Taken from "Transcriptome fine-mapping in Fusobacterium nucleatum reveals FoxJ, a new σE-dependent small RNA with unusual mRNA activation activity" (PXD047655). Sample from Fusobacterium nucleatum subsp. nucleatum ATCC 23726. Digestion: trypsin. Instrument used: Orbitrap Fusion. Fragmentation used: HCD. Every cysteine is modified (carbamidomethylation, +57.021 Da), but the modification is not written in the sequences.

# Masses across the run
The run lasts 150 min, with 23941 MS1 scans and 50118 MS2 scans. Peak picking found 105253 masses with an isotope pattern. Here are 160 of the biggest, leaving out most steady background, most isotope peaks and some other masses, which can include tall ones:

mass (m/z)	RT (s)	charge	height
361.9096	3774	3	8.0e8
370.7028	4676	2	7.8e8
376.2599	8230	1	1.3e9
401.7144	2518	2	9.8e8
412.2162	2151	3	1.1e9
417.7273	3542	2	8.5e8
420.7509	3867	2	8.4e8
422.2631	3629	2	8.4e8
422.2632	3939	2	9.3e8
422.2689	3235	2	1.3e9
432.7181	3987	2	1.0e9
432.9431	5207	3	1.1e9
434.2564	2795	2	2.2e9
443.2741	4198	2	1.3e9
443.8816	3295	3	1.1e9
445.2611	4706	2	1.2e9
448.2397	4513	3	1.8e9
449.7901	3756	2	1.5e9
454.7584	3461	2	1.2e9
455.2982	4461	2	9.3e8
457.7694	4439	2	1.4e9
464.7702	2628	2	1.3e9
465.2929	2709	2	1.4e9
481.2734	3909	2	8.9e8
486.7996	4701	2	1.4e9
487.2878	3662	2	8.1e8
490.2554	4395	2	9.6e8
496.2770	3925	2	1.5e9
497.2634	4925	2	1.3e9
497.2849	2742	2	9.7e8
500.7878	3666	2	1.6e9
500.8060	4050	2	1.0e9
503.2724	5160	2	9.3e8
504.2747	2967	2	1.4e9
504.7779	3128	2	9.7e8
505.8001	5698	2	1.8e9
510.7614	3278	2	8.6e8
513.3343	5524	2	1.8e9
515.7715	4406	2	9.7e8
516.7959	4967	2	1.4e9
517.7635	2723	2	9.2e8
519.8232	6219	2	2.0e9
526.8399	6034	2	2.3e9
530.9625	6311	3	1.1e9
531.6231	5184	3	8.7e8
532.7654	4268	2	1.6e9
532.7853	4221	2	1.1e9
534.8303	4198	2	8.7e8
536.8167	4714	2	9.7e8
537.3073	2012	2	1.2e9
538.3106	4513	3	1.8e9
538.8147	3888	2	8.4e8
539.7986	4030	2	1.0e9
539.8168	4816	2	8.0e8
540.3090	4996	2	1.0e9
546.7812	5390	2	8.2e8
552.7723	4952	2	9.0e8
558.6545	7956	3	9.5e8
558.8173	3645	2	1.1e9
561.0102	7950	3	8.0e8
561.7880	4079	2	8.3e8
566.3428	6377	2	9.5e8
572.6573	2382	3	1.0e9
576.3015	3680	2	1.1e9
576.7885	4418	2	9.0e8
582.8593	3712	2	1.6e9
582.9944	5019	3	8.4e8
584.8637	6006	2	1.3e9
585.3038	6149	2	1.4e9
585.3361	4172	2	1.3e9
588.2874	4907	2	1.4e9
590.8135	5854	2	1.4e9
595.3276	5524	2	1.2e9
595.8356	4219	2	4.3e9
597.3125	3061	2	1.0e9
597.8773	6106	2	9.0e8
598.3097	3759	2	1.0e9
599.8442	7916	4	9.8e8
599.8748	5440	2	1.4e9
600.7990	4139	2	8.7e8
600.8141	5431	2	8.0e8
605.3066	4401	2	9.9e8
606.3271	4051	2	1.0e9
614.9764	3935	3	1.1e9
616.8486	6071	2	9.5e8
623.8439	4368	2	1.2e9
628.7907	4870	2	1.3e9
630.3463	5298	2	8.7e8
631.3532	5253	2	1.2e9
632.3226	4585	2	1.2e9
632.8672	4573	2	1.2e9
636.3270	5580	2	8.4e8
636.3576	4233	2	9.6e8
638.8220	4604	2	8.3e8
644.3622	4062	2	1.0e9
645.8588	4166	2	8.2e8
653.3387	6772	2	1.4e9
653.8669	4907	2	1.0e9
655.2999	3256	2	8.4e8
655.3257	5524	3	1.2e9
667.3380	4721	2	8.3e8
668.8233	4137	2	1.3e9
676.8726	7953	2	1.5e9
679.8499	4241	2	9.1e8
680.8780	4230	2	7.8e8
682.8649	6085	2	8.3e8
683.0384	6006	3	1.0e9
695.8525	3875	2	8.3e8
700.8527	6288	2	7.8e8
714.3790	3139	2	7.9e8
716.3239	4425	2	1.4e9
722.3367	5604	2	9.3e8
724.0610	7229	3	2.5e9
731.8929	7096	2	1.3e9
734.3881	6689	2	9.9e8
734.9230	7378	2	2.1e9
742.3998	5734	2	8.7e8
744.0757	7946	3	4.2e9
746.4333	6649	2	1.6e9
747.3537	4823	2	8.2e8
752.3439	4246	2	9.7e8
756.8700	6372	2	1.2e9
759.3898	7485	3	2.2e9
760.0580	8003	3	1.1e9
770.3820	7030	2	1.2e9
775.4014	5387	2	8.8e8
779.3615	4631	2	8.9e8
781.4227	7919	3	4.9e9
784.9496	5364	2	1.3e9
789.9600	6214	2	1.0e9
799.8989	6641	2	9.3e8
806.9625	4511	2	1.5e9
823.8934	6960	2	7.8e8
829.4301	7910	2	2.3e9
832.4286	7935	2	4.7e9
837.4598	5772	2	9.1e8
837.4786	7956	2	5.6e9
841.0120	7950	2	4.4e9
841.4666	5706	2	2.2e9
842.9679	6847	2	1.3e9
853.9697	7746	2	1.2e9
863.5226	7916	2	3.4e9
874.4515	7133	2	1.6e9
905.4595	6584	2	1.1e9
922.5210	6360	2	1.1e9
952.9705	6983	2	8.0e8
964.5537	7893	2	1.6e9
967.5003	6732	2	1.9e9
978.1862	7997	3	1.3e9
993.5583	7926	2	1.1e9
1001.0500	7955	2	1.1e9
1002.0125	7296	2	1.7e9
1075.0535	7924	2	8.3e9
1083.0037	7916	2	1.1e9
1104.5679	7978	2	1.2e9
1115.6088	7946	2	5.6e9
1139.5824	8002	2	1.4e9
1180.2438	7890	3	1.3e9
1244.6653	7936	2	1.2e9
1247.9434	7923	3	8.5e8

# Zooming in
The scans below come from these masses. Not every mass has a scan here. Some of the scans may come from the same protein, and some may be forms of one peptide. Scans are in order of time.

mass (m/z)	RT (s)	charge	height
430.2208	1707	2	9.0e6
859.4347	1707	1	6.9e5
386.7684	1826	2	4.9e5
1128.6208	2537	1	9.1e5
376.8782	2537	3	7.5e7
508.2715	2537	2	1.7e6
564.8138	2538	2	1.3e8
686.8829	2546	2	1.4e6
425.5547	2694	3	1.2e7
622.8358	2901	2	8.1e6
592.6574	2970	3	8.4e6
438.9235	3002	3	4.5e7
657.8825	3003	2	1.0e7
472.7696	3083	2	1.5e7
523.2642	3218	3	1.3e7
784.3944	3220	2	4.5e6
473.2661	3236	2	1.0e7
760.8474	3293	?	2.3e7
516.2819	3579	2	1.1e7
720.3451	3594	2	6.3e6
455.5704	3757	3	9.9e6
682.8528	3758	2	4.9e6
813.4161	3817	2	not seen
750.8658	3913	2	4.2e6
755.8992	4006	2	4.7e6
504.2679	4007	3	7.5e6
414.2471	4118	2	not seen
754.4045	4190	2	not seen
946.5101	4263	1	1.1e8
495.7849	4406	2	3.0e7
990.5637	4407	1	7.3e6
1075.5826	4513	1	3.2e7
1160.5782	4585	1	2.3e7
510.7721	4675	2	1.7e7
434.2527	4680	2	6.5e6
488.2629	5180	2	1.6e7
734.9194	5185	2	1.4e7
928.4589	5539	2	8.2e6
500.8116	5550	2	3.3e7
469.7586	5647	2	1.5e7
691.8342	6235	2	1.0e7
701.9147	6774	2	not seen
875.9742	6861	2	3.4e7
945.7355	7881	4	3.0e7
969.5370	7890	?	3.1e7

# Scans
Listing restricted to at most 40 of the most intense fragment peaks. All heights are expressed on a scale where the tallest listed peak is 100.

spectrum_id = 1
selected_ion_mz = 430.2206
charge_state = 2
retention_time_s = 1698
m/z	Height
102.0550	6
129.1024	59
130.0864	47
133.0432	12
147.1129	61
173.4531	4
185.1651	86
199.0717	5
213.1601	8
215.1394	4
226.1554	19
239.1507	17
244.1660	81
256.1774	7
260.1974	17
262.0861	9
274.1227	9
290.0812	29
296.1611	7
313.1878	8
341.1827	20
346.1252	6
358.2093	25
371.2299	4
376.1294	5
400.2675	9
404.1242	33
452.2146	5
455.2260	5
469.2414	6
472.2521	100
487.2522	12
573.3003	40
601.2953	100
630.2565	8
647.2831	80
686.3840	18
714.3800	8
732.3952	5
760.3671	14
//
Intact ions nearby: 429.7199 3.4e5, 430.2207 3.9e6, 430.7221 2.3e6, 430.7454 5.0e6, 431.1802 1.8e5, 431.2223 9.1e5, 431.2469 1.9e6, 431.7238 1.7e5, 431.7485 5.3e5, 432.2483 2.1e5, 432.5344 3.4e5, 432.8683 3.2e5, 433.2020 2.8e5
What each peak is:
147.11 y(1)
244.17 y(2)
358.21 y(3)
487.25 y(4)
647.28 y(5)
760.37 y(6)
213.16 b(2)
129.10 y(1)-H2O
130.09 y(1)-NH3
226.16 y(2)-H2O
341.18 y(3)-NH3
469.24 y(4)-H2O
630.26 y(5)-NH3
185.17 a(2)
262.09 int(CE-CO)
274.12 int(IC)
290.08 int(CE)
404.12 int(CEN)
102.06 immonium E
133.04 immonium C(cam)
Match: VICENPK
P(correct): 99%

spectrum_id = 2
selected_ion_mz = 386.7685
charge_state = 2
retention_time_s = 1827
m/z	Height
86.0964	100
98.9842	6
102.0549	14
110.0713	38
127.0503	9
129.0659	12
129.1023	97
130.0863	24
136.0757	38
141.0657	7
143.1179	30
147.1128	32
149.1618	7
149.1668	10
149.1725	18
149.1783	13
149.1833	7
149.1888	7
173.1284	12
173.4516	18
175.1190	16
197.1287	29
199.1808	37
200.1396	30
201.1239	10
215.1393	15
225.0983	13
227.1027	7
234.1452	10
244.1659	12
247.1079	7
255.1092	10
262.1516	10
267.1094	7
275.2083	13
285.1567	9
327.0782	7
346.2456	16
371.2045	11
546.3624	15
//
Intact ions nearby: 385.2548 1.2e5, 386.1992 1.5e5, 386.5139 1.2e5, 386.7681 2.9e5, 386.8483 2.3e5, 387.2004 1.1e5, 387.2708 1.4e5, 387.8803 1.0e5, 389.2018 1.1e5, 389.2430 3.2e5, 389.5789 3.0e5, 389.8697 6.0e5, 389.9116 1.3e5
What each peak is:
147.11 y(1)
275.21 y(2)
346.25 y(3)
546.36 y(5)
129.10 y(1)-H2O
130.09 y(1)-NH3
199.18 a(2)
86.10 immonium L/I
Match: IITVAKK
P(correct): 65%
Also possible: other (35%)

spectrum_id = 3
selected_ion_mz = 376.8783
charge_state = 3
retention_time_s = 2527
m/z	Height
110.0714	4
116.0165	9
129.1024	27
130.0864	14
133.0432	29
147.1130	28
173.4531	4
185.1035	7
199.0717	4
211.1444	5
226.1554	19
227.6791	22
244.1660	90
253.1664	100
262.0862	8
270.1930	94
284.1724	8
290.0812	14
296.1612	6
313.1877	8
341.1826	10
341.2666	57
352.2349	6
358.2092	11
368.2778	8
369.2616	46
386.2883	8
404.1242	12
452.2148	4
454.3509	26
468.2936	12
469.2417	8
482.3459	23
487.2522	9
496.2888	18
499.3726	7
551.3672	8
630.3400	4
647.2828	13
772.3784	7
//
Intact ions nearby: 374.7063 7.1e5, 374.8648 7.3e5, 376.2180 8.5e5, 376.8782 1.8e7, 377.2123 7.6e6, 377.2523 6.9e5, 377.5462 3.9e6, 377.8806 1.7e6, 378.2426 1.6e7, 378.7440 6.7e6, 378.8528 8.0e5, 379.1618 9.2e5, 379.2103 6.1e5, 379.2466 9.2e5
Compared with scan 1, this peptide measures about 269.19 Da heavier. Recurring here: scan 1's y(1), y(2), y(3), y(4) and y(5). Shifted by that mass: that scan's b(2) to 482.35 (b(4) here).
What each peak is:
147.11 y(1)
244.17 y(2)
358.21 y(3)
487.25 y(4)
647.28 y(5)
270.19 b(2)
369.26 b(3)
482.35 b(4)
129.10 y(1)-H2O
130.09 y(1)-NH3
226.16 y(2)-H2O
341.18 y(3)-NH3
469.24 y(4)-H2O
253.17 b(2)-NH3
352.23 b(3)-NH3
341.27 a(3)
454.35 a(4)
262.09 int(CE-CO)
290.08 int(CE)
404.12 int(CEN)
133.04 immonium C(cam)
Match: IRVICENPK
P(correct): 99%

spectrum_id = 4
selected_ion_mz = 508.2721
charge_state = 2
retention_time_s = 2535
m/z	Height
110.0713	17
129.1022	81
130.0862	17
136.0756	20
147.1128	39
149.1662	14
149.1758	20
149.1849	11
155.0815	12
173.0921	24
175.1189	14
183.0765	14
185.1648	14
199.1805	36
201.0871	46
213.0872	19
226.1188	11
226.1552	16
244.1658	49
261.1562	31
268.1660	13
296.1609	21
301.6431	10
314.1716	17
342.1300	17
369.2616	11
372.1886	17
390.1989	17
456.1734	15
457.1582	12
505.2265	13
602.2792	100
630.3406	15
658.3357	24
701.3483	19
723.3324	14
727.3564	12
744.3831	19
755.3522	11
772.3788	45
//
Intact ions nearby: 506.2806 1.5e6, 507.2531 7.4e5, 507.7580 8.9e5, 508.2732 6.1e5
Compared with scan 3, this peptide measures about 113.08 Da lighter. The two peak together, so the shorter may have broken off the longer in the ion source. Shared peaks include that scan's y(1) and y(2). Moved by the same mass: that scan's b(4) to 369.26 (b(3) here).
What each peak is:
147.11 y(1)
244.17 y(2)
369.26 b(3)
658.34 b(5)
772.38 b(6)
129.10 y(1)-H2O
130.09 y(1)-NH3
226.16 y(2)-H2O
755.35 b(6)-NH3
630.34 a(5)
744.38 a(6)
Match: RVICENPK
P(correct): 98%

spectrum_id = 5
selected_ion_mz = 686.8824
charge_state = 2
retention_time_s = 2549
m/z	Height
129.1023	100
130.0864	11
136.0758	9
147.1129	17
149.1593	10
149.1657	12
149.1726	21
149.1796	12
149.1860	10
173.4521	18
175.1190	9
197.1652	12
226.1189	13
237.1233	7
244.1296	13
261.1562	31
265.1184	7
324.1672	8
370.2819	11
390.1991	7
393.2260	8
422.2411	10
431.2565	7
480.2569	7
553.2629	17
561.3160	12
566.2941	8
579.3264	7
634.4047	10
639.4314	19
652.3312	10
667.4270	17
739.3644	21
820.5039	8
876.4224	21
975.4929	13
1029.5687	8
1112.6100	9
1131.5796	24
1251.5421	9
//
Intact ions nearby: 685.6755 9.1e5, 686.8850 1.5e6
What each peak is:
147.11 y(1)
261.16 y(2)
390.20 y(3)
553.26 y(4)
652.33 y(5)
739.36 y(6)
876.42 y(7)
975.49 y(8)
1131.58 y(10)
566.29 y(10) 2+
634.40 b(6)
820.50 b(8)
1112.61 b(10)
129.10 y(1)-H2O
130.09 y(1)-NH3
244.13 y(2)-NH3
324.17 int(VHS)
393.23 int(GVVH)
136.08 immonium Y
Match: KIGVVHSVYENK
P(correct): 99%

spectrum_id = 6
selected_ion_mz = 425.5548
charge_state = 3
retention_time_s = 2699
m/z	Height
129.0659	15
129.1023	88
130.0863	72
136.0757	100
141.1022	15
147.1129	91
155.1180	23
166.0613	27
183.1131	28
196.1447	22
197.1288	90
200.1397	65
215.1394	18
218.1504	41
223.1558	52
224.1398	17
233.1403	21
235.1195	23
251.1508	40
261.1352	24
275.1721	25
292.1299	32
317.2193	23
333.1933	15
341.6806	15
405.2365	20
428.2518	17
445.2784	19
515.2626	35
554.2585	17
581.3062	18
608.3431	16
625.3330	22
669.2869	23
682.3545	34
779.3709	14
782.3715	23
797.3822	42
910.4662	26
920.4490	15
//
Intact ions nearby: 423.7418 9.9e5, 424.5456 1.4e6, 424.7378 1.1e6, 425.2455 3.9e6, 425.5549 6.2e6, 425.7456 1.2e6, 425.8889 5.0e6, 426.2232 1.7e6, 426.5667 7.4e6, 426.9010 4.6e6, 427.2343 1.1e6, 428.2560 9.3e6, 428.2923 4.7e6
What each peak is:
147.11 y(1)
581.31 y(4)
682.35 y(5)
341.68 y(5) 2+
797.38 y(6)
910.47 y(7)
129.10 y(1)-H2O
130.09 y(1)-NH3
779.37 y(6)-H2O
515.26 y(8)-H2O 2+
200.14 a(2)
136.08 immonium Y
Match: NIHLDTYRDK
P(correct): 99%

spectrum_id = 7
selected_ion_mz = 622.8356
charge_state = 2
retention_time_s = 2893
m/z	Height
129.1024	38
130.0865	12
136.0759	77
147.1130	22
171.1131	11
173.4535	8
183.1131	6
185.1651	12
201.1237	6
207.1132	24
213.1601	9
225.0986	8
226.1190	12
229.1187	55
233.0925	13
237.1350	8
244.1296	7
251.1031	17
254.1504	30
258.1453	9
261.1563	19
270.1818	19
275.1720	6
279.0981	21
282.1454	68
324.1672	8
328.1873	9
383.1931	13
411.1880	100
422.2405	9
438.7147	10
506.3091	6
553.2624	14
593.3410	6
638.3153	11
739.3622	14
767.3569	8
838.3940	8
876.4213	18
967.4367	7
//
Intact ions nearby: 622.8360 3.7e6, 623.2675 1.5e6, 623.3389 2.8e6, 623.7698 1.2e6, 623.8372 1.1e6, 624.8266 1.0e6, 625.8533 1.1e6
Relative to scan 5, the neutral mass is about 128.09 Da lighter. The peaks in common include scan 5's y(1), y(2), y(4), y(6) and y(7). Moved by the same mass: scan 5's b(6) to 506.31 (b(5) here).
What each peak is:
147.11 y(1)
261.16 y(2)
553.26 y(4)
739.36 y(6)
876.42 y(7)
438.71 y(7) 2+
171.11 b(2)
270.18 b(3)
506.31 b(5)
593.34 b(6)
129.10 y(1)-H2O
130.09 y(1)-NH3
244.13 y(2)-NH3
324.17 int(VHS)
136.08 immonium Y
Match: IGVVHSVYENK
P(correct): 99%
Likely also present: YDEAESEFQK, charge 2, m/z 623.27; its peaks: y(2) 275.17, b(2) 279.10, y(3) 422.24, y(5) 638.32, y(6) 767.36, y(7) 838.39, y(8) 967.44

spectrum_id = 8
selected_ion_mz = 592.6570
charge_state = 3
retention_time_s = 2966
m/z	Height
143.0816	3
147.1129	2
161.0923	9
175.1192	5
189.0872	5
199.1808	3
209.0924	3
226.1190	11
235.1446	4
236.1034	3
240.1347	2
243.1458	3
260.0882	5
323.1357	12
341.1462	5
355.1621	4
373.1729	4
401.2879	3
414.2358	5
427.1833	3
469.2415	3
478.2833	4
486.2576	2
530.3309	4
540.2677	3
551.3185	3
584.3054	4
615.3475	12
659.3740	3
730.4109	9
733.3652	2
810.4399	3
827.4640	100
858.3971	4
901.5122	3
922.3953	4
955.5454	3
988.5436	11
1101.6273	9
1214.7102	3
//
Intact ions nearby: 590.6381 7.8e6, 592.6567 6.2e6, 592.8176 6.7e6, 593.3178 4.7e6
What each peak is:
147.11 y(1)
615.35 y(5)
901.51 y(8)
988.54 y(9)
1101.63 y(10)
551.32 y(10) 2+
1214.71 y(11)
189.09 b(2)
486.26 y(9)-NH3 2+
161.09 a(2)
260.09 int(SDG)
323.14 int(PEN-H2O)
341.15 int(PEN)
373.17 int(DGSL)
469.24 int(KPEN)
Match: TSDGSLIISSAKPENKK with an M+1 precursor
P(correct): 90%

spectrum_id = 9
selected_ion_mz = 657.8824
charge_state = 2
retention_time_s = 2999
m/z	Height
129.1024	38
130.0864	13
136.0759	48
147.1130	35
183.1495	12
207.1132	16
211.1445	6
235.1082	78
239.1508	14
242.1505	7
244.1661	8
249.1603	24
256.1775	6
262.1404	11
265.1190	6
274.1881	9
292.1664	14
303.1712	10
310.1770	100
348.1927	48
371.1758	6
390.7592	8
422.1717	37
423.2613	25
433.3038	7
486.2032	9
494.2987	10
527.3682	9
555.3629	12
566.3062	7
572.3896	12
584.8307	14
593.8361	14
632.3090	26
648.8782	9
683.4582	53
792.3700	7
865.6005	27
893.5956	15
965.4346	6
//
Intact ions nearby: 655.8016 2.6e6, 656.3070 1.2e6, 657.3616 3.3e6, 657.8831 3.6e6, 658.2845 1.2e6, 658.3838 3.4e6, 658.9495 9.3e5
What each peak is:
147.11 y(1)
262.14 y(2)
422.17 y(3)
632.31 y(5)
256.18 b(2)
555.36 b(5)
683.46 b(6)
390.76 b(7) 2+
893.60 b(8)
584.83 b(10) 2+
129.10 y(1)-H2O
130.09 y(1)-NH3
239.15 b(2)-NH3
527.37 a(5)
865.60 a(8)
648.88 prec-H2O 2+
371.18 int(PIC)
486.20 int(PICD)
Match: VRVSIKPICDK
P(correct): 99%

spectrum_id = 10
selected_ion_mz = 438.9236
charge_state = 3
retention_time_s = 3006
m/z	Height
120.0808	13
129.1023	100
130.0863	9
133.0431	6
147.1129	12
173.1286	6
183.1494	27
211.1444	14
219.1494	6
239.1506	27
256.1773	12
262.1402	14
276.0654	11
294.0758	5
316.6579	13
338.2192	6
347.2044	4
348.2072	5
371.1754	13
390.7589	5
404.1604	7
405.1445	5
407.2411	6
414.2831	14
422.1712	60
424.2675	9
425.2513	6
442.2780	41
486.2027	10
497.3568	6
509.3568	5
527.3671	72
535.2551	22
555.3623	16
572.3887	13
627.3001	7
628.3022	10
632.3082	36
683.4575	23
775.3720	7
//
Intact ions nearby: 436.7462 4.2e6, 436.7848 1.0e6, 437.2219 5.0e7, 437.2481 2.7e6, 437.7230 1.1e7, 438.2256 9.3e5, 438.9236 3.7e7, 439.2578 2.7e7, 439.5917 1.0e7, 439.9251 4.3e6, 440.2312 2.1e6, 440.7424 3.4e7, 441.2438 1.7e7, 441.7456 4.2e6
The same neutral mass as scan 9, in a different charge state and at about the same time. The peaks in common include that scan's b(2), b(5), b(6), b(7) 2+, y(1), y(2), y(3) and y(5).
What each peak is:
147.11 y(1)
262.14 y(2)
422.17 y(3)
535.26 y(4)
632.31 y(5)
316.66 y(5) 2+
256.18 b(2)
442.28 b(4)
555.36 b(5)
683.46 b(6)
390.76 b(7) 2+
129.10 y(1)-H2O
130.09 y(1)-NH3
404.16 y(3)-H2O
405.14 y(3)-NH3
239.15 b(2)-NH3
120.08 b(2)-NH3 2+
338.22 b(3)-NH3
424.27 b(4)-H2O
425.25 b(4)-NH3
414.28 a(4)
527.37 a(5)
183.15 int(PI-CO)
211.14 int(PI)
276.07 int(CD)
371.18 int(PIC)
486.20 int(PICD)
133.04 immonium C(cam)
Match: VRVSIKPICDK
P(correct): 99%

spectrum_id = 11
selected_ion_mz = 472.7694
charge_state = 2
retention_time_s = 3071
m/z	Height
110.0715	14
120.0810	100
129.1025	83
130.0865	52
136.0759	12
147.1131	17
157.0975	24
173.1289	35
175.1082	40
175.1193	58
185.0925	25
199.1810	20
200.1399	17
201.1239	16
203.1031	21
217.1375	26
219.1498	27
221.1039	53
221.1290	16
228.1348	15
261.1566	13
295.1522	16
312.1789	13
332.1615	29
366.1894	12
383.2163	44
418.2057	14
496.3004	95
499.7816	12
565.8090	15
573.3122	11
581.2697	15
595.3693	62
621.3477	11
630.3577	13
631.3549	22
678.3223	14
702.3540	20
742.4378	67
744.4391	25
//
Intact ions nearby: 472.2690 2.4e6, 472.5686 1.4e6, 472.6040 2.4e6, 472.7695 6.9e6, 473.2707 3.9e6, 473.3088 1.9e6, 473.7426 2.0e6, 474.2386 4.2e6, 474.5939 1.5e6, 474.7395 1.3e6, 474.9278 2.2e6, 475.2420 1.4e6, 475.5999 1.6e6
What each peak is:
175.12 y(1)
312.18 y(2)
383.22 y(3)
496.30 y(4)
595.37 y(5)
742.44 y(6)
203.10 b(2)
295.15 y(2)-NH3
366.19 y(3)-NH3
185.09 b(2)-H2O
332.16 b(3)-H2O
175.11 a(2)
110.07 immonium H
120.08 immonium F
Match: TTFVIAHR
P(correct): 99%

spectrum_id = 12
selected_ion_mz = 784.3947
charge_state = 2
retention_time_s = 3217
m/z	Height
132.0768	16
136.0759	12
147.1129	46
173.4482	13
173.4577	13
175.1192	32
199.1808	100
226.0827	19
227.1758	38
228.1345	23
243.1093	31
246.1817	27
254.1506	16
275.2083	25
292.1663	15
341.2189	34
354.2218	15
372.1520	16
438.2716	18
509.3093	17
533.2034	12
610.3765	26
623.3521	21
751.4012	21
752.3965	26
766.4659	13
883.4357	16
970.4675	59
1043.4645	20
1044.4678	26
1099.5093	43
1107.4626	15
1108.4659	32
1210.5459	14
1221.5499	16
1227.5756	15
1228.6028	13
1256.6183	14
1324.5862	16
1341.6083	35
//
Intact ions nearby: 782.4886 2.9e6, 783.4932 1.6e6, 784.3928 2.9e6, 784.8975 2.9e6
What each peak is:
147.11 y(1)
275.21 y(2)
438.27 y(3)
509.31 y(4)
623.35 y(5)
752.40 y(6)
883.44 y(7)
970.47 y(8)
1099.51 y(9)
1227.58 y(10)
1341.61 y(11)
227.18 b(2)
341.22 b(3)
1210.55 y(10)-NH3
1324.59 y(11)-NH3
199.18 a(2)
228.13 int(IN)
243.11 int(NQ)
292.17 int(YK)
372.15 int(NQE)
136.08 immonium Y
Match: IINQESMENAYKK
P(correct): 99%

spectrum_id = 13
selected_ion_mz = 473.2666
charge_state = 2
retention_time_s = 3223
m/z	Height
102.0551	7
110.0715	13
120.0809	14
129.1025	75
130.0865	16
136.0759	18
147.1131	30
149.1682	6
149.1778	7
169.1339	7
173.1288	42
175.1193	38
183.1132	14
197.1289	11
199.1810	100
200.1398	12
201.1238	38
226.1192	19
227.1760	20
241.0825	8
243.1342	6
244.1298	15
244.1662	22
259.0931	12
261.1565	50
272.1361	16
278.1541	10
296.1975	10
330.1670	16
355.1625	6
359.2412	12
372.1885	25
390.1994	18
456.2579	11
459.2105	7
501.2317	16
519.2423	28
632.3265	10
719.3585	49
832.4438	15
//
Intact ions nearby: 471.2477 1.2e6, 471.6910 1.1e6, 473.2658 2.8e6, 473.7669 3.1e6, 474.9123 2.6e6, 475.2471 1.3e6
What each peak is:
147.11 y(1)
261.16 y(2)
390.20 y(3)
519.24 y(4)
632.33 y(5)
719.36 y(6)
832.44 y(7)
227.18 b(2)
129.10 y(1)-H2O
130.09 y(1)-NH3
244.13 y(2)-NH3
372.19 y(3)-H2O
501.23 y(4)-H2O
296.20 b(3)-H2O
199.18 a(2)
173.13 int(LS-CO)
183.11 int(LS-H2O)
201.12 int(LS)
241.08 int(EE-H2O)
243.13 int(IE)
259.09 int(EE)
330.17 int(SIE)
459.21 int(SIEE)
102.06 immonium E
Match: ILSIEENK
P(correct): 99%

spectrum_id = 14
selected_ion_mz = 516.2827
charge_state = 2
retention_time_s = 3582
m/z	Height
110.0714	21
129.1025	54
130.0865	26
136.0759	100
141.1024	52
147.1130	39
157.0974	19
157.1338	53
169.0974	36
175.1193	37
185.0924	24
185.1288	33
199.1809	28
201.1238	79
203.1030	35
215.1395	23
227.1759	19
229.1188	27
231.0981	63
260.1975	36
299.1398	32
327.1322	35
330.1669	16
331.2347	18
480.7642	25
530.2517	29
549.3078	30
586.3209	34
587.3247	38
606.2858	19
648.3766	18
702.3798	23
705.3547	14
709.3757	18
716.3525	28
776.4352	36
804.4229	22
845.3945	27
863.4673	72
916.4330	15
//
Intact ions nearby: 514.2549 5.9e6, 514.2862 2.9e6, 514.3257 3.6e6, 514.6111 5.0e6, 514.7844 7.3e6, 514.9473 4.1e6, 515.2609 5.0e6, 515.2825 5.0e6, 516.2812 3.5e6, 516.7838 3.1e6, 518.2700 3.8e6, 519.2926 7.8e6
What each peak is:
147.11 y(1)
260.20 y(2)
331.23 y(3)
549.31 y(5)
648.38 y(6)
776.44 y(8)
863.47 y(9)
480.76 y(10) 2+
169.10 b(2)
129.10 y(1)-H2O
130.09 y(1)-NH3
141.10 a(2)
Match: APSGAVSMALK
P(correct): 99%

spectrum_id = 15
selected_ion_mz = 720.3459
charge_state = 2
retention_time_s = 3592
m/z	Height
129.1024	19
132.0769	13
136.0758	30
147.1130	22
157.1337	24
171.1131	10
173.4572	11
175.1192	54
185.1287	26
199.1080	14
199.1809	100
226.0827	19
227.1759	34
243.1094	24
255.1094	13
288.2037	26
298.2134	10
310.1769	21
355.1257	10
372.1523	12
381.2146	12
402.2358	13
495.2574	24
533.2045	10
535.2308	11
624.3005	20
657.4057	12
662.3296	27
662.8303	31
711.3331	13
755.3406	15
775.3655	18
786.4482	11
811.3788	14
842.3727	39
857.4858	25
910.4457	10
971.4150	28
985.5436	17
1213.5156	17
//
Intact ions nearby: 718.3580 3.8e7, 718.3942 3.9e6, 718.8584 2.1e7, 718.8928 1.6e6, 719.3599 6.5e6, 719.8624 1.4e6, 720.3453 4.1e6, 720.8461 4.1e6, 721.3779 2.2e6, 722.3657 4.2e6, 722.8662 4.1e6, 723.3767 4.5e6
Compared with scan 12, this peptide measures about 128.10 Da lighter. Shared peaks include that scan's b(2) and y(1). Moved by the same mass: that scan's y(3) to 310.18 (y(2) here), y(4) to 381.21 (y(3) here), y(5) to 495.26 (y(4) here), y(6) to 624.30 (y(5) here), y(7) to 755.34 (y(6) here).
What each peak is:
147.11 y(1)
310.18 y(2)
381.21 y(3)
495.26 y(4)
624.30 y(5)
755.34 y(6)
842.37 y(7)
971.42 y(8)
1213.52 y(10)
227.18 b(2)
129.10 y(1)-H2O
199.18 a(2)
243.11 int(NQ)
372.15 int(NQE)
136.08 immonium Y
Match: IINQESMENAYK
P(correct): 99%

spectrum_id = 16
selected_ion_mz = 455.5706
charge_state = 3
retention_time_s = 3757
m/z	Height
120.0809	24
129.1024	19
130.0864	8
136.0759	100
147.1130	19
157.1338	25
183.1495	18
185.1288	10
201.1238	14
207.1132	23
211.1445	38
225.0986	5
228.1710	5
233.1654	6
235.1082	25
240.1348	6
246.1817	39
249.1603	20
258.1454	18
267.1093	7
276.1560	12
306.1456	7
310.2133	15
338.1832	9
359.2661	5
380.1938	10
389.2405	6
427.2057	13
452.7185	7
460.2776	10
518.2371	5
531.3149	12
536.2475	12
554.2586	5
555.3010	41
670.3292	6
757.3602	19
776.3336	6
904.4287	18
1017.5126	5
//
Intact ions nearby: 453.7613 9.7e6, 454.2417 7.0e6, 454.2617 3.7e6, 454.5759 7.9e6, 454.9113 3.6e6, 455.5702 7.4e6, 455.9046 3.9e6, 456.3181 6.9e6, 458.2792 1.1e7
What each peak is:
147.11 y(1)
555.30 y(4)
670.33 y(5)
757.36 y(6)
904.43 y(7)
452.72 y(7) 2+
1017.51 y(8)
129.10 y(1)-H2O
130.09 y(1)-NH3
249.16 a(2)
157.13 int(AL-CO)
185.13 int(AL)
207.11 int(YA-CO)
235.11 int(YA)
120.08 immonium F
136.08 immonium Y
Match: IYALFSDHRDK
P(correct): 98%

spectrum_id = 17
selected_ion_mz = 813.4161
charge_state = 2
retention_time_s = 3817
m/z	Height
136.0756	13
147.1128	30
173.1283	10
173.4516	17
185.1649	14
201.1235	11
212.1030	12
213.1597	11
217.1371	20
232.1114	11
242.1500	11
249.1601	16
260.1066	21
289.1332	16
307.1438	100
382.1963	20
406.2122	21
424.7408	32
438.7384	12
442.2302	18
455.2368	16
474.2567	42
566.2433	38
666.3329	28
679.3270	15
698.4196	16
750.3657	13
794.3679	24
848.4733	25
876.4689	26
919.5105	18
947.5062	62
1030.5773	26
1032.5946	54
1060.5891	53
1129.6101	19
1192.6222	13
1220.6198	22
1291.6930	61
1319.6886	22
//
What each peak is:
147.11 y(1)
307.14 y(2)
406.21 y(3)
566.24 y(4)
679.33 y(5)
750.37 y(6)
455.24 b(4)
666.33 b(6)
382.20 b(7) 2+
876.47 b(8)
438.74 b(8) 2+
947.51 b(9)
474.26 b(9) 2+
1060.59 b(10)
1220.62 b(11)
1319.69 b(12)
289.13 y(2)-H2O
848.47 a(8)
919.51 a(9)
1032.59 a(10)
1192.62 a(11)
1291.69 a(12)
212.10 int(PN)
232.11 int(CV-CO)
260.11 int(CV)
Match: SPNRPNPIAICVCK
P(correct): 99%

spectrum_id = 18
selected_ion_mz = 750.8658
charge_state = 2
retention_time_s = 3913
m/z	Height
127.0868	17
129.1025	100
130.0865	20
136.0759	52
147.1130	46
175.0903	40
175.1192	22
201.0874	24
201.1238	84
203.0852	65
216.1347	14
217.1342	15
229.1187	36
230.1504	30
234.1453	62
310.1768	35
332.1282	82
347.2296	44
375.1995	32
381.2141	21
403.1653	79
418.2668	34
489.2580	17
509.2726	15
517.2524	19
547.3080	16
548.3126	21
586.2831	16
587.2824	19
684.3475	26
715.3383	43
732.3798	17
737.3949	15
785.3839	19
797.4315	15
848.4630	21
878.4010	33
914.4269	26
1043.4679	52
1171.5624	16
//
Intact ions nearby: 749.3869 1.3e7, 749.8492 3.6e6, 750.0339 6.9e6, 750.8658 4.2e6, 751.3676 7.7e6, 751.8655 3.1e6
What each peak is:
147.11 y(1)
310.18 y(2)
381.21 y(3)
509.27 y(4)
785.38 y(6)
914.43 y(7)
1043.47 y(8)
1171.56 y(9)
586.28 y(9) 2+
229.12 b(2)
129.10 y(1)-H2O
130.09 y(1)-NH3
684.35 y(11)-H2O 2+
201.12 a(2)
136.08 immonium Y
Match: DLTKEEFEQAYK
P(correct): 99%

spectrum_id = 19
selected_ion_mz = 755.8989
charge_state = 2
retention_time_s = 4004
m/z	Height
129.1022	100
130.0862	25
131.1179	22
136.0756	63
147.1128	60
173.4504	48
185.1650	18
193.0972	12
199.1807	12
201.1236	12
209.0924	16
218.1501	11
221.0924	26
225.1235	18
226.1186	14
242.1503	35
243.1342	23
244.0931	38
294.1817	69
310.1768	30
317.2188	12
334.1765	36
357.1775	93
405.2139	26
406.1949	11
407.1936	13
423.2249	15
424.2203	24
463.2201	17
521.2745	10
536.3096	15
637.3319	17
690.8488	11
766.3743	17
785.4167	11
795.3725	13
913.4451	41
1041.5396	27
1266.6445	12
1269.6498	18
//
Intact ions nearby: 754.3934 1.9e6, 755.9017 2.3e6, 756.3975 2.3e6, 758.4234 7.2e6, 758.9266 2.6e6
What each peak is:
147.11 y(1)
310.18 y(2)
424.22 y(3)
637.33 y(5)
766.37 y(6)
913.45 y(7)
1041.54 y(8)
521.27 y(8) 2+
1269.65 y(10)
242.15 b(2)
357.18 b(3)
129.10 y(1)-H2O
130.09 y(1)-NH3
407.19 y(3)-NH3
690.85 y(11)-NH3 2+
225.12 b(2)-NH3
244.09 int(QD)
405.21 int(KFE)
136.08 immonium Y
Match: IQDIKFENVNYK
P(correct): 99%

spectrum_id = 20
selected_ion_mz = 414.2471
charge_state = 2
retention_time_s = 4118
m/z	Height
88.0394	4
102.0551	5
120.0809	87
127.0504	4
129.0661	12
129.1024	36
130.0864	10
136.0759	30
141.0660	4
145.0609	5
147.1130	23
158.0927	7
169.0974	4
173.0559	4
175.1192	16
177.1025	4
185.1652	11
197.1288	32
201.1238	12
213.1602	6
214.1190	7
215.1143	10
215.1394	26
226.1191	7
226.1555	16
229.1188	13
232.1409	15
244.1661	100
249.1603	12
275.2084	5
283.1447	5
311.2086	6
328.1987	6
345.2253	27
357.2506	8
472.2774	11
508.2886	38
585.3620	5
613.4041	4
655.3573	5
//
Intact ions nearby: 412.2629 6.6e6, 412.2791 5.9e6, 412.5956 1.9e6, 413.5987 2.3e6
What each peak is:
147.11 y(1)
244.17 y(2)
357.25 y(3)
472.28 y(4)
585.36 y(5)
129.10 y(1)-H2O
130.09 y(1)-NH3
226.16 y(2)-H2O
102.06 a(1)
215.14 a(2)
88.04 immonium D
Match: EIIDIPK
P(correct): 95%

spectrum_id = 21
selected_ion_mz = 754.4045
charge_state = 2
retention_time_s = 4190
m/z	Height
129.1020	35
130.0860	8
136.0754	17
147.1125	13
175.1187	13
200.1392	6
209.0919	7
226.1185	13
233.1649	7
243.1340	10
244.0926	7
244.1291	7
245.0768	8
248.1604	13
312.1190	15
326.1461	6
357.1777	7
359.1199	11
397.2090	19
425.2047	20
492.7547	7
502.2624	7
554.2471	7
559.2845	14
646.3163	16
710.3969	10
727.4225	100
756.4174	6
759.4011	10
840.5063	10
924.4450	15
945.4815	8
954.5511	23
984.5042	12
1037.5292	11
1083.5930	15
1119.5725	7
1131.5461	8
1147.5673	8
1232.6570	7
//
What each peak is:
147.11 y(1)
248.16 y(2)
756.42 b(6)
984.50 b(8)
492.75 b(8) 2+
1147.57 b(9)
129.10 y(1)-H2O
130.09 y(1)-NH3
1119.57 a(9)
136.08 immonium Y
Match: QRNPFINNYITK
P(correct): 90%
Likely also present: DKMDAWLSGPNGSK, charge 2, m/z 753.36; its peaks: b(2) 244.13, y(5) 502.26, y(6) 559.28, y(7) 646.32, y(8) 759.40, y(9) 945.48, y(11) 1131.55

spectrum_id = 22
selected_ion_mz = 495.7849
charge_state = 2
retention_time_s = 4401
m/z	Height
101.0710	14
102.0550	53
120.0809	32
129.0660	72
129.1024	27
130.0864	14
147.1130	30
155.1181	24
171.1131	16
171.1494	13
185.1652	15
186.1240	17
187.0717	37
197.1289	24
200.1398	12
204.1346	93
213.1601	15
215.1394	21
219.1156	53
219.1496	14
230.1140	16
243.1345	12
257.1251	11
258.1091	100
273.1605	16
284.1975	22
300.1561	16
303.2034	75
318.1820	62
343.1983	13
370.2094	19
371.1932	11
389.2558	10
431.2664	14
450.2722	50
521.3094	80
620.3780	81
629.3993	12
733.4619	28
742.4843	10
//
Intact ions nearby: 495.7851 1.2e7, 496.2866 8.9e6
What each peak is:
147.11 y(1)
204.13 y(2)
303.20 y(3)
450.27 y(4)
521.31 y(5)
620.38 y(6)
733.46 y(7)
129.07 b(2)
258.11 b(3)
371.19 b(4)
129.10 y(1)-H2O
130.09 y(1)-NH3
186.12 y(2)-H2O
101.07 a(2)
230.11 a(3)
343.20 a(4)
171.11 int(VA)
185.17 int(IV-CO)
187.07 int(GE)
213.16 int(IV)
215.14 int(EI-CO)
243.13 int(EI)
284.20 int(IVA)
300.16 int(GEI)
318.18 int(VAF)
431.27 int(IVAF)
102.06 immonium E
120.08 immonium F
Match: AGEIVAFVGK
P(correct): 99%

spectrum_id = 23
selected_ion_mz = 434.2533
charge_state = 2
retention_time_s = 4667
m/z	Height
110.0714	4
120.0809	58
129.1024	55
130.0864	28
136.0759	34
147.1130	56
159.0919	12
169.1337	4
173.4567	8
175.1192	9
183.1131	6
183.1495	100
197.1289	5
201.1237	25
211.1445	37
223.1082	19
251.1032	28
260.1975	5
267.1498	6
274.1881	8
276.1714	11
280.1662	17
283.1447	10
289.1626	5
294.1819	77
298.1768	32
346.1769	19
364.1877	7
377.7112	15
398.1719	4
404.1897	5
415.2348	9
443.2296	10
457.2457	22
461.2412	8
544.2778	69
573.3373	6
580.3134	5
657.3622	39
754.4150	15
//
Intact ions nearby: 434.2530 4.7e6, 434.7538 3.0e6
What each peak is:
147.11 y(1)
294.18 y(2)
457.25 y(3)
544.28 y(4)
657.36 y(5)
754.42 y(6)
377.71 y(6) 2+
211.14 b(2)
129.10 y(1)-H2O
130.09 y(1)-NH3
276.17 y(2)-H2O
183.15 a(2)
183.11 int(IS-H2O)
201.12 int(IS)
223.11 int(SY-CO)
251.10 int(SY)
280.17 int(PIS-H2O)
298.18 int(PIS)
346.18 int(ISY-H2O)
364.19 int(ISY)
398.17 int(SYF)
461.24 int(PISY)
120.08 immonium F
136.08 immonium Y
Match: LPISYFK
P(correct): 99%

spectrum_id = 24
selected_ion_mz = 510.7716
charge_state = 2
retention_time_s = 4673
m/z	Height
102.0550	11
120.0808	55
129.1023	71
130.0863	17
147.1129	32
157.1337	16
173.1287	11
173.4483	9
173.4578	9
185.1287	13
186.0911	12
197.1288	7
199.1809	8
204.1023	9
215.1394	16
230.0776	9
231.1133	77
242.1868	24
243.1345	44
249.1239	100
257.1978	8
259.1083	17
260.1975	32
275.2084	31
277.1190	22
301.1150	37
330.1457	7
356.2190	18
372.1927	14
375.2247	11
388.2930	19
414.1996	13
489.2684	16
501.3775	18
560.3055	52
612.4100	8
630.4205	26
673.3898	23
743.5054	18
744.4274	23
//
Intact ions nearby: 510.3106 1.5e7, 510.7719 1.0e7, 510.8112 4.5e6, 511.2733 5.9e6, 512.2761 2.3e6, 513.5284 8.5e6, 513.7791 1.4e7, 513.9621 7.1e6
What each peak is:
147.11 y(1)
260.20 y(2)
375.22 y(3)
489.27 y(4)
560.31 y(5)
673.39 y(6)
744.43 y(7)
277.12 b(2)
129.10 y(1)-H2O
130.09 y(1)-NH3
242.19 y(2)-H2O
259.11 b(2)-H2O
330.15 b(3)-H2O
102.06 a(1)
249.12 a(2)
157.13 int(AL-CO)
185.13 int(AL)
230.08 int(ND)
301.12 int(AND)
414.20 int(LAND)
120.08 immonium F
Match: EFALANDLK
P(correct): 99%
Likely also present: EFLEILKK, charge 2, m/z 510.31; its peaks: y(2) 275.21, y(3) 388.29, y(4) 501.38, y(5) 630.42, y(6) 743.51

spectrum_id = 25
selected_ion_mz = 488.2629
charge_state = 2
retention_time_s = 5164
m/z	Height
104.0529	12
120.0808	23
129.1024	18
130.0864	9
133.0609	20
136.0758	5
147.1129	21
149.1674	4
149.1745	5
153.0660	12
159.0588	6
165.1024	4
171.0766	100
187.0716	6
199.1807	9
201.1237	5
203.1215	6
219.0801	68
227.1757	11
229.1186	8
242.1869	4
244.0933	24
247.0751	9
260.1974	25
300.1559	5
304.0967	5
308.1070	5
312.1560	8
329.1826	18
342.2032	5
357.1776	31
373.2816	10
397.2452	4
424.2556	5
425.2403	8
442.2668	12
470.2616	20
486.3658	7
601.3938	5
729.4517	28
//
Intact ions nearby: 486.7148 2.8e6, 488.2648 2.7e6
What each peak is:
147.11 y(1)
260.20 y(2)
373.28 y(3)
486.37 y(4)
601.39 y(5)
729.45 y(7)
247.08 b(2)
304.10 b(3)
129.10 y(1)-H2O
130.09 y(1)-NH3
242.19 y(2)-H2O
219.08 a(2)
244.09 int(GAD)
300.16 int(ADL)
342.20 int(DLL)
357.18 int(GADL)
104.05 immonium M
Match: DMGADLLLK
P(correct): 99%

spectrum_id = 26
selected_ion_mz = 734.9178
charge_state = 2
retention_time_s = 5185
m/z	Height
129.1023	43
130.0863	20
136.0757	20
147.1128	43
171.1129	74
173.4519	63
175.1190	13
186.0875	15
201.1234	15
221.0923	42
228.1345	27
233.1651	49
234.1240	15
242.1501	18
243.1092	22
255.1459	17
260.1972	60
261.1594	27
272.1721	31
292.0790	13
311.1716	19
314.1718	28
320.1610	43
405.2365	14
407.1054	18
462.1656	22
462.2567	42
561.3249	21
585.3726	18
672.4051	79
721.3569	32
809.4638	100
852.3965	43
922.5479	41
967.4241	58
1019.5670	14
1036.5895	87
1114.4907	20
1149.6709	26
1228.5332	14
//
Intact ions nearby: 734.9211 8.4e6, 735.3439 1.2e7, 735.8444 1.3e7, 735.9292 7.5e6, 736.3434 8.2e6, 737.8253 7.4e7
What each peak is:
175.12 y(1)
272.17 y(2)
585.37 y(5)
672.41 y(6)
809.46 y(7)
405.24 y(7) 2+
922.55 y(8)
1036.59 y(9)
1149.67 y(10)
221.09 b(2)
320.16 b(3)
255.15 y(2)-NH3
1019.57 y(9)-NH3
136.08 immonium Y
Match: YGVINLHSSLLPR
P(correct): 99%
Likely also present: IGANFDMCVSDIK, charge 2, m/z 735.34; its peaks: y(1) 147.11, b(2) 171.11, b(3) 242.15, y(2) 260.20, y(4) 462.26, y(5) 561.32, y(6) 721.36, y(7) 852.40, y(8) 967.42, y(9) 1114.49, y(10) 1228.53

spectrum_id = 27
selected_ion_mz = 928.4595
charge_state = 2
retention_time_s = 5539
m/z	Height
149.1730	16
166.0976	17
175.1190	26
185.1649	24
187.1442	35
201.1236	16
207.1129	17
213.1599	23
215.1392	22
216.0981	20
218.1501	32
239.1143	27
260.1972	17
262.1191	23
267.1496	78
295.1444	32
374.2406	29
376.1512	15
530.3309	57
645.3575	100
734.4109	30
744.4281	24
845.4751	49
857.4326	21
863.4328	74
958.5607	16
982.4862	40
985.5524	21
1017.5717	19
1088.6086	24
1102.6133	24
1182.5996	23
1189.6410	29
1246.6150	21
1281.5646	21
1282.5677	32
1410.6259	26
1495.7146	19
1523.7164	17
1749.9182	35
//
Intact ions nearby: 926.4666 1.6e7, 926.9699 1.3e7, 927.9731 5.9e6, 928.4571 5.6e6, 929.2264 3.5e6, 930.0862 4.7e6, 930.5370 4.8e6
What each peak is:
260.20 y(2)
374.24 y(3)
530.33 y(5)
645.36 y(6)
744.43 y(7)
845.48 y(8)
958.56 y(9)
1102.61 y(11)
295.14 b(2)
267.15 a(2)
Match: FFNTDEGSITVN[Deamidated]GVNIK
P(correct): 99%

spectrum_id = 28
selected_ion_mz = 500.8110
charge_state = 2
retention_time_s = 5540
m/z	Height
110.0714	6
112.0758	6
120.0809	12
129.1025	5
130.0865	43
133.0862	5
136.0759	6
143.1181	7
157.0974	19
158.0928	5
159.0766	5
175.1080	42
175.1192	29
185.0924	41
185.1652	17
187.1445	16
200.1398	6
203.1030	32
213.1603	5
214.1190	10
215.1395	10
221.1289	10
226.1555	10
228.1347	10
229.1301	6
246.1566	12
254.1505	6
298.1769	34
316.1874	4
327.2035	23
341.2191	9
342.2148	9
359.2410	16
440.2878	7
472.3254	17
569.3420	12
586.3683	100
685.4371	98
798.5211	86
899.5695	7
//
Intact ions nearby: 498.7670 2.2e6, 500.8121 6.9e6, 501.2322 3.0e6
What each peak is:
175.12 y(1)
246.16 y(2)
359.24 y(3)
472.33 y(4)
586.37 y(5)
685.44 y(6)
798.52 y(7)
899.57 y(8)
203.10 b(2)
316.19 b(3)
158.09 y(1)-NH3
229.13 y(2)-NH3
342.21 y(3)-NH3
569.34 y(5)-NH3
185.09 b(2)-H2O
298.18 b(3)-H2O
175.11 a(2)
185.17 int(LV-CO)
187.14 int(TL-CO)
200.14 int(NL-CO)
213.16 int(LV)
214.12 int(VN)
215.14 int(TL)
228.13 int(NL)
327.20 int(LVN)
341.22 int(NLL)
440.29 int(LVNL)
Match: TTLVNLLAR
P(correct): 99%

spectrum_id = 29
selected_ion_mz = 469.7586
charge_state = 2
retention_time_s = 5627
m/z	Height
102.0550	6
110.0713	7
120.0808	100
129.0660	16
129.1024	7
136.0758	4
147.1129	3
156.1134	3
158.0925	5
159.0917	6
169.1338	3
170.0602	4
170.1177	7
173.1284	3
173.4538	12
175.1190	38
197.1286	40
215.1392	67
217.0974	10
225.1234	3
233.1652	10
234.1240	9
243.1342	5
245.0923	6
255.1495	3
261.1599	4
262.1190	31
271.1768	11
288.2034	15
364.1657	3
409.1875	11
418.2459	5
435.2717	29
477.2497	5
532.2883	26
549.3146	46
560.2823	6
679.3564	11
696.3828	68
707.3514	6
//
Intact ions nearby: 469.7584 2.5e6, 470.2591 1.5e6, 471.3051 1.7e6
What each peak is:
175.12 y(1)
288.20 y(2)
435.27 y(3)
549.31 y(4)
696.38 y(5)
243.13 b(2)
158.09 y(1)-NH3
271.18 y(2)-NH3
418.25 y(3)-NH3
532.29 y(4)-NH3
679.36 y(5)-NH3
225.12 b(2)-H2O
102.06 a(1)
215.14 a(2)
233.17 int(IF-CO)
234.12 int(FN-CO)
261.16 int(IF)
262.12 int(FN)
409.19 int(FNF)
120.08 immonium F
Match: EIFNFIR
P(correct): 99%

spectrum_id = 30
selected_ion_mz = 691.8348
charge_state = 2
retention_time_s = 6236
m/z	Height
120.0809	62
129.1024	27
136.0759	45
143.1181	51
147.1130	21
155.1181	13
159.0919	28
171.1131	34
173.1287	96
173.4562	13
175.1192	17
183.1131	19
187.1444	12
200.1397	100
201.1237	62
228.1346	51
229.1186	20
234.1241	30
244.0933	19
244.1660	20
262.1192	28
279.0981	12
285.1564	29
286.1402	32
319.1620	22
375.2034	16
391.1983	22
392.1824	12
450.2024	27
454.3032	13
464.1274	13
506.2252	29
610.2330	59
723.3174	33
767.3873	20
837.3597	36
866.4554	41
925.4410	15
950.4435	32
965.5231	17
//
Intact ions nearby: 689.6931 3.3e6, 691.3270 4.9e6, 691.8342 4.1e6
What each peak is:
147.11 y(1)
319.16 y(3)
450.20 y(4)
610.23 y(5)
723.32 y(6)
837.36 y(7)
950.44 y(8)
171.11 b(2)
285.16 b(3)
129.10 y(1)-H2O
143.12 a(2)
375.20 int(LNF)
464.13 int(CMGD)
120.08 immonium F
Match: GLNFLNICMGDK with an M+1 precursor
P(correct): 90%
Likely also present: IGDMVVNSLMFR, charge 2, m/z 691.35; its peaks: y(1) 175.12, b(3) 286.14, y(6) 767.39, y(7) 866.46, y(8) 965.52

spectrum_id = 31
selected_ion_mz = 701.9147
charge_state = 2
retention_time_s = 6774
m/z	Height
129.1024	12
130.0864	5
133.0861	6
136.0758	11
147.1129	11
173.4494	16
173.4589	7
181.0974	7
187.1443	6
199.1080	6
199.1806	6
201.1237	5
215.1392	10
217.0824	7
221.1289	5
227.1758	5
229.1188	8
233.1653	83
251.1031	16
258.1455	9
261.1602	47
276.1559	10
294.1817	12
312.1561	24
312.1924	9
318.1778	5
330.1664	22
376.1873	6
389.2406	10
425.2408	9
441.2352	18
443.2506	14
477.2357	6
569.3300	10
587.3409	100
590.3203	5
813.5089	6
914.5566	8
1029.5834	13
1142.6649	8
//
What each peak is:
147.11 y(1)
276.16 y(2)
389.24 y(3)
587.34 y(5)
813.51 y(7)
914.56 y(8)
1029.58 y(9)
1142.66 y(10)
261.16 b(2)
590.32 b(5)
129.10 y(1)-H2O
130.09 y(1)-NH3
258.15 y(2)-H2O
569.33 y(5)-H2O
233.17 a(2)
181.10 int(PT-H2O)
187.14 int(TL-CO)
199.11 int(PT)
199.18 int(LI-CO)
201.12 int(ID-CO)
215.14 int(TL)
217.08 int(DT)
227.18 int(LI)
229.12 int(ID)
294.18 int(IPT-H2O)
312.16 int(IDT-H2O)
312.19 int(IPT)
330.17 int(IDT)
376.19 int(FID)
441.24 int(PTIE)
443.25 int(IDTL)
477.24 int(FIDT)
Match: IFIDTLIPTIEK
P(correct): 99%

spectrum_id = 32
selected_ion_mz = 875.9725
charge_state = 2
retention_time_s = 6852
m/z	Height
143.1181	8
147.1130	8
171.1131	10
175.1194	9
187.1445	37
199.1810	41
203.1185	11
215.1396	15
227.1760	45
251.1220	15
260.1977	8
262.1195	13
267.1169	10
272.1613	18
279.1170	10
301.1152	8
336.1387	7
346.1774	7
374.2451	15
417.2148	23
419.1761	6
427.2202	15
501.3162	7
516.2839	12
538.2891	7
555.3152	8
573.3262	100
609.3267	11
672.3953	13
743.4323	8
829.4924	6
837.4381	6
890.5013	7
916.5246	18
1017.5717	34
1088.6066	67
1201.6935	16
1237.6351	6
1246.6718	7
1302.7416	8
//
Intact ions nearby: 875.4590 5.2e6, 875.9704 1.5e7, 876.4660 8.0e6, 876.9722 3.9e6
What each peak is:
147.11 y(1)
573.33 y(5)
672.40 y(6)
743.43 y(7)
890.50 y(8)
1088.61 y(10)
1246.67 y(12)
227.18 b(2)
374.25 b(3)
555.32 y(5)-H2O
199.18 a(2)
143.12 int(AV-CO)
171.11 int(AV)
251.12 int(FM-CO)
279.12 int(FM)
336.14 int(FMG)
346.18 int(PTF)
417.21 int(PTFA)
427.22 int(PSLE)
516.28 int(PTFAV)
Match: IIFMGTPTFAVPSLEK
P(correct): 90%
Likely also present: TIGLETGELDIAYDIK, charge 2, m/z 875.96; its peaks: b(2) 215.14, y(2) 260.20, b(3) 272.16, y(4) 538.29, y(5) 609.33, y(7) 837.44, y(11) 1237.64

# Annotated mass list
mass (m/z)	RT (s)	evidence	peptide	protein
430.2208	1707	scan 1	VICENPK	rpmJ
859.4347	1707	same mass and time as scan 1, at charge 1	VICENPK	rpmJ
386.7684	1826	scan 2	IITVAKK (uncertain)	htrB, if the peptide is right
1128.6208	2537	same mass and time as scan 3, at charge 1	IRVICENPK	rpmJ
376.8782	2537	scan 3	IRVICENPK	rpmJ
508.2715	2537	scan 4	RVICENPK	rpmJ
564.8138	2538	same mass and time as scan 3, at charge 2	IRVICENPK	rpmJ
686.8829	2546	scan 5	KIGVVHSVYENK	virR
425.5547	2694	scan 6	NIHLDTYRDK	lmrA
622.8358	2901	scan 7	IGVVHSVYENK	virR
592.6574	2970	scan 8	TSDGSLIISSAKPENKK with an M+1 precursor	fmt
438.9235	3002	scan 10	VRVSIKPICDK	rpmJ
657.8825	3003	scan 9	VRVSIKPICDK	rpmJ
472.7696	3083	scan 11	TTFVIAHR	lmrA
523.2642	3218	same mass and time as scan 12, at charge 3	IINQESMENAYKK	htrB
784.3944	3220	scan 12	IINQESMENAYKK	htrB
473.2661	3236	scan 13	ILSIEENK	virR
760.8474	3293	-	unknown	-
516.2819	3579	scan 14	APSGAVSMALK	htrB
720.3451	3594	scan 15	IINQESMENAYK	htrB
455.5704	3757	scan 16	IYALFSDHRDK	htrB
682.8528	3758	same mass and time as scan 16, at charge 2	IYALFSDHRDK	htrB
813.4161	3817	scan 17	SPNRPNPIAICVCK	virR
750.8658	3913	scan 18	DLTKEEFEQAYK	lmrA
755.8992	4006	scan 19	IQDIKFENVNYK	lmrA
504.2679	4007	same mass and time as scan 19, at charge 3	IQDIKFENVNYK	lmrA
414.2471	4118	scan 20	EIIDIPK	a variant or close relative of fmt
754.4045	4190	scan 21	QRNPFINNYITK	htrB
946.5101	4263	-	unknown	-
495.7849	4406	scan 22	AGEIVAFVGK	lmrA
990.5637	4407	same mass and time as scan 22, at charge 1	AGEIVAFVGK	lmrA
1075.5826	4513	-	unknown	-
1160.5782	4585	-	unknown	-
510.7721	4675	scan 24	EFALANDLK	fmt (or a close relative)
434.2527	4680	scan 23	LPISYFK	lmrA
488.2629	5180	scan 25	DMGADLLLK	fmt
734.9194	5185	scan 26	YGVINLHSSLLPR	fmt
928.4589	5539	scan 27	FFNTDEGSITVN[Deamidated]GVNIK	lmrA
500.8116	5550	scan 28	TTLVNLLAR	lmrA
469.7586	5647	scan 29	EIFNFIR	fmt
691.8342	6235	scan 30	GLNFLNICMGDK with an M+1 precursor	-
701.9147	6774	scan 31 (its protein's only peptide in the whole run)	IFIDTLIPTIEK	Mannosyl-glycoprotein endo-beta-N-acetylglucosaminidase (D5RDJ9) (rests on one peptide)
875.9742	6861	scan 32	IIFMGTPTFAVPSLEK	fmt
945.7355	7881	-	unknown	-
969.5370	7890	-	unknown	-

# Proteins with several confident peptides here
- Scans 1, 3, 4, 9 and 10: 4 peptides of Large ribosomal subunit protein bL36 (rpmJ, P68994). These scans cover residues 3-13 and 23-31 of its 37 residues.
- Scans 5, 7, 13 and 17: 4 peptides of Methyltransferase, YaeB family (virR, D5RDS0). These scans cover residues 5-16 and 83-104 of its 142 residues.
- Scans 6, 11, 18, 19, 22, 23, 27 and 28: 8 peptides of ABC transporter, ATP-binding protein (lmrA, D5RAK7). These scans cover residues 109-115, 229-240, 339-350, 368-377, 383-418 and 530-537 of its 583 residues.
- Scans 8, 20, 24, 25, 26, 29 and 32: 7 peptides of Methionyl-tRNA formyltransferase (fmt, Q8RDM3) or of its close relatives.
- Scans 12, 14, 15, 16 and 21: 5 peptides of Lipid A biosynthesis (KDO)2-(Lauroyl)-lipid IVA acyltransferase (htrB, D5RA60). These scans cover residues 95-107, 140-151, 181-191 and 204-214 of its 298 residues. Scan 2 may belong here too.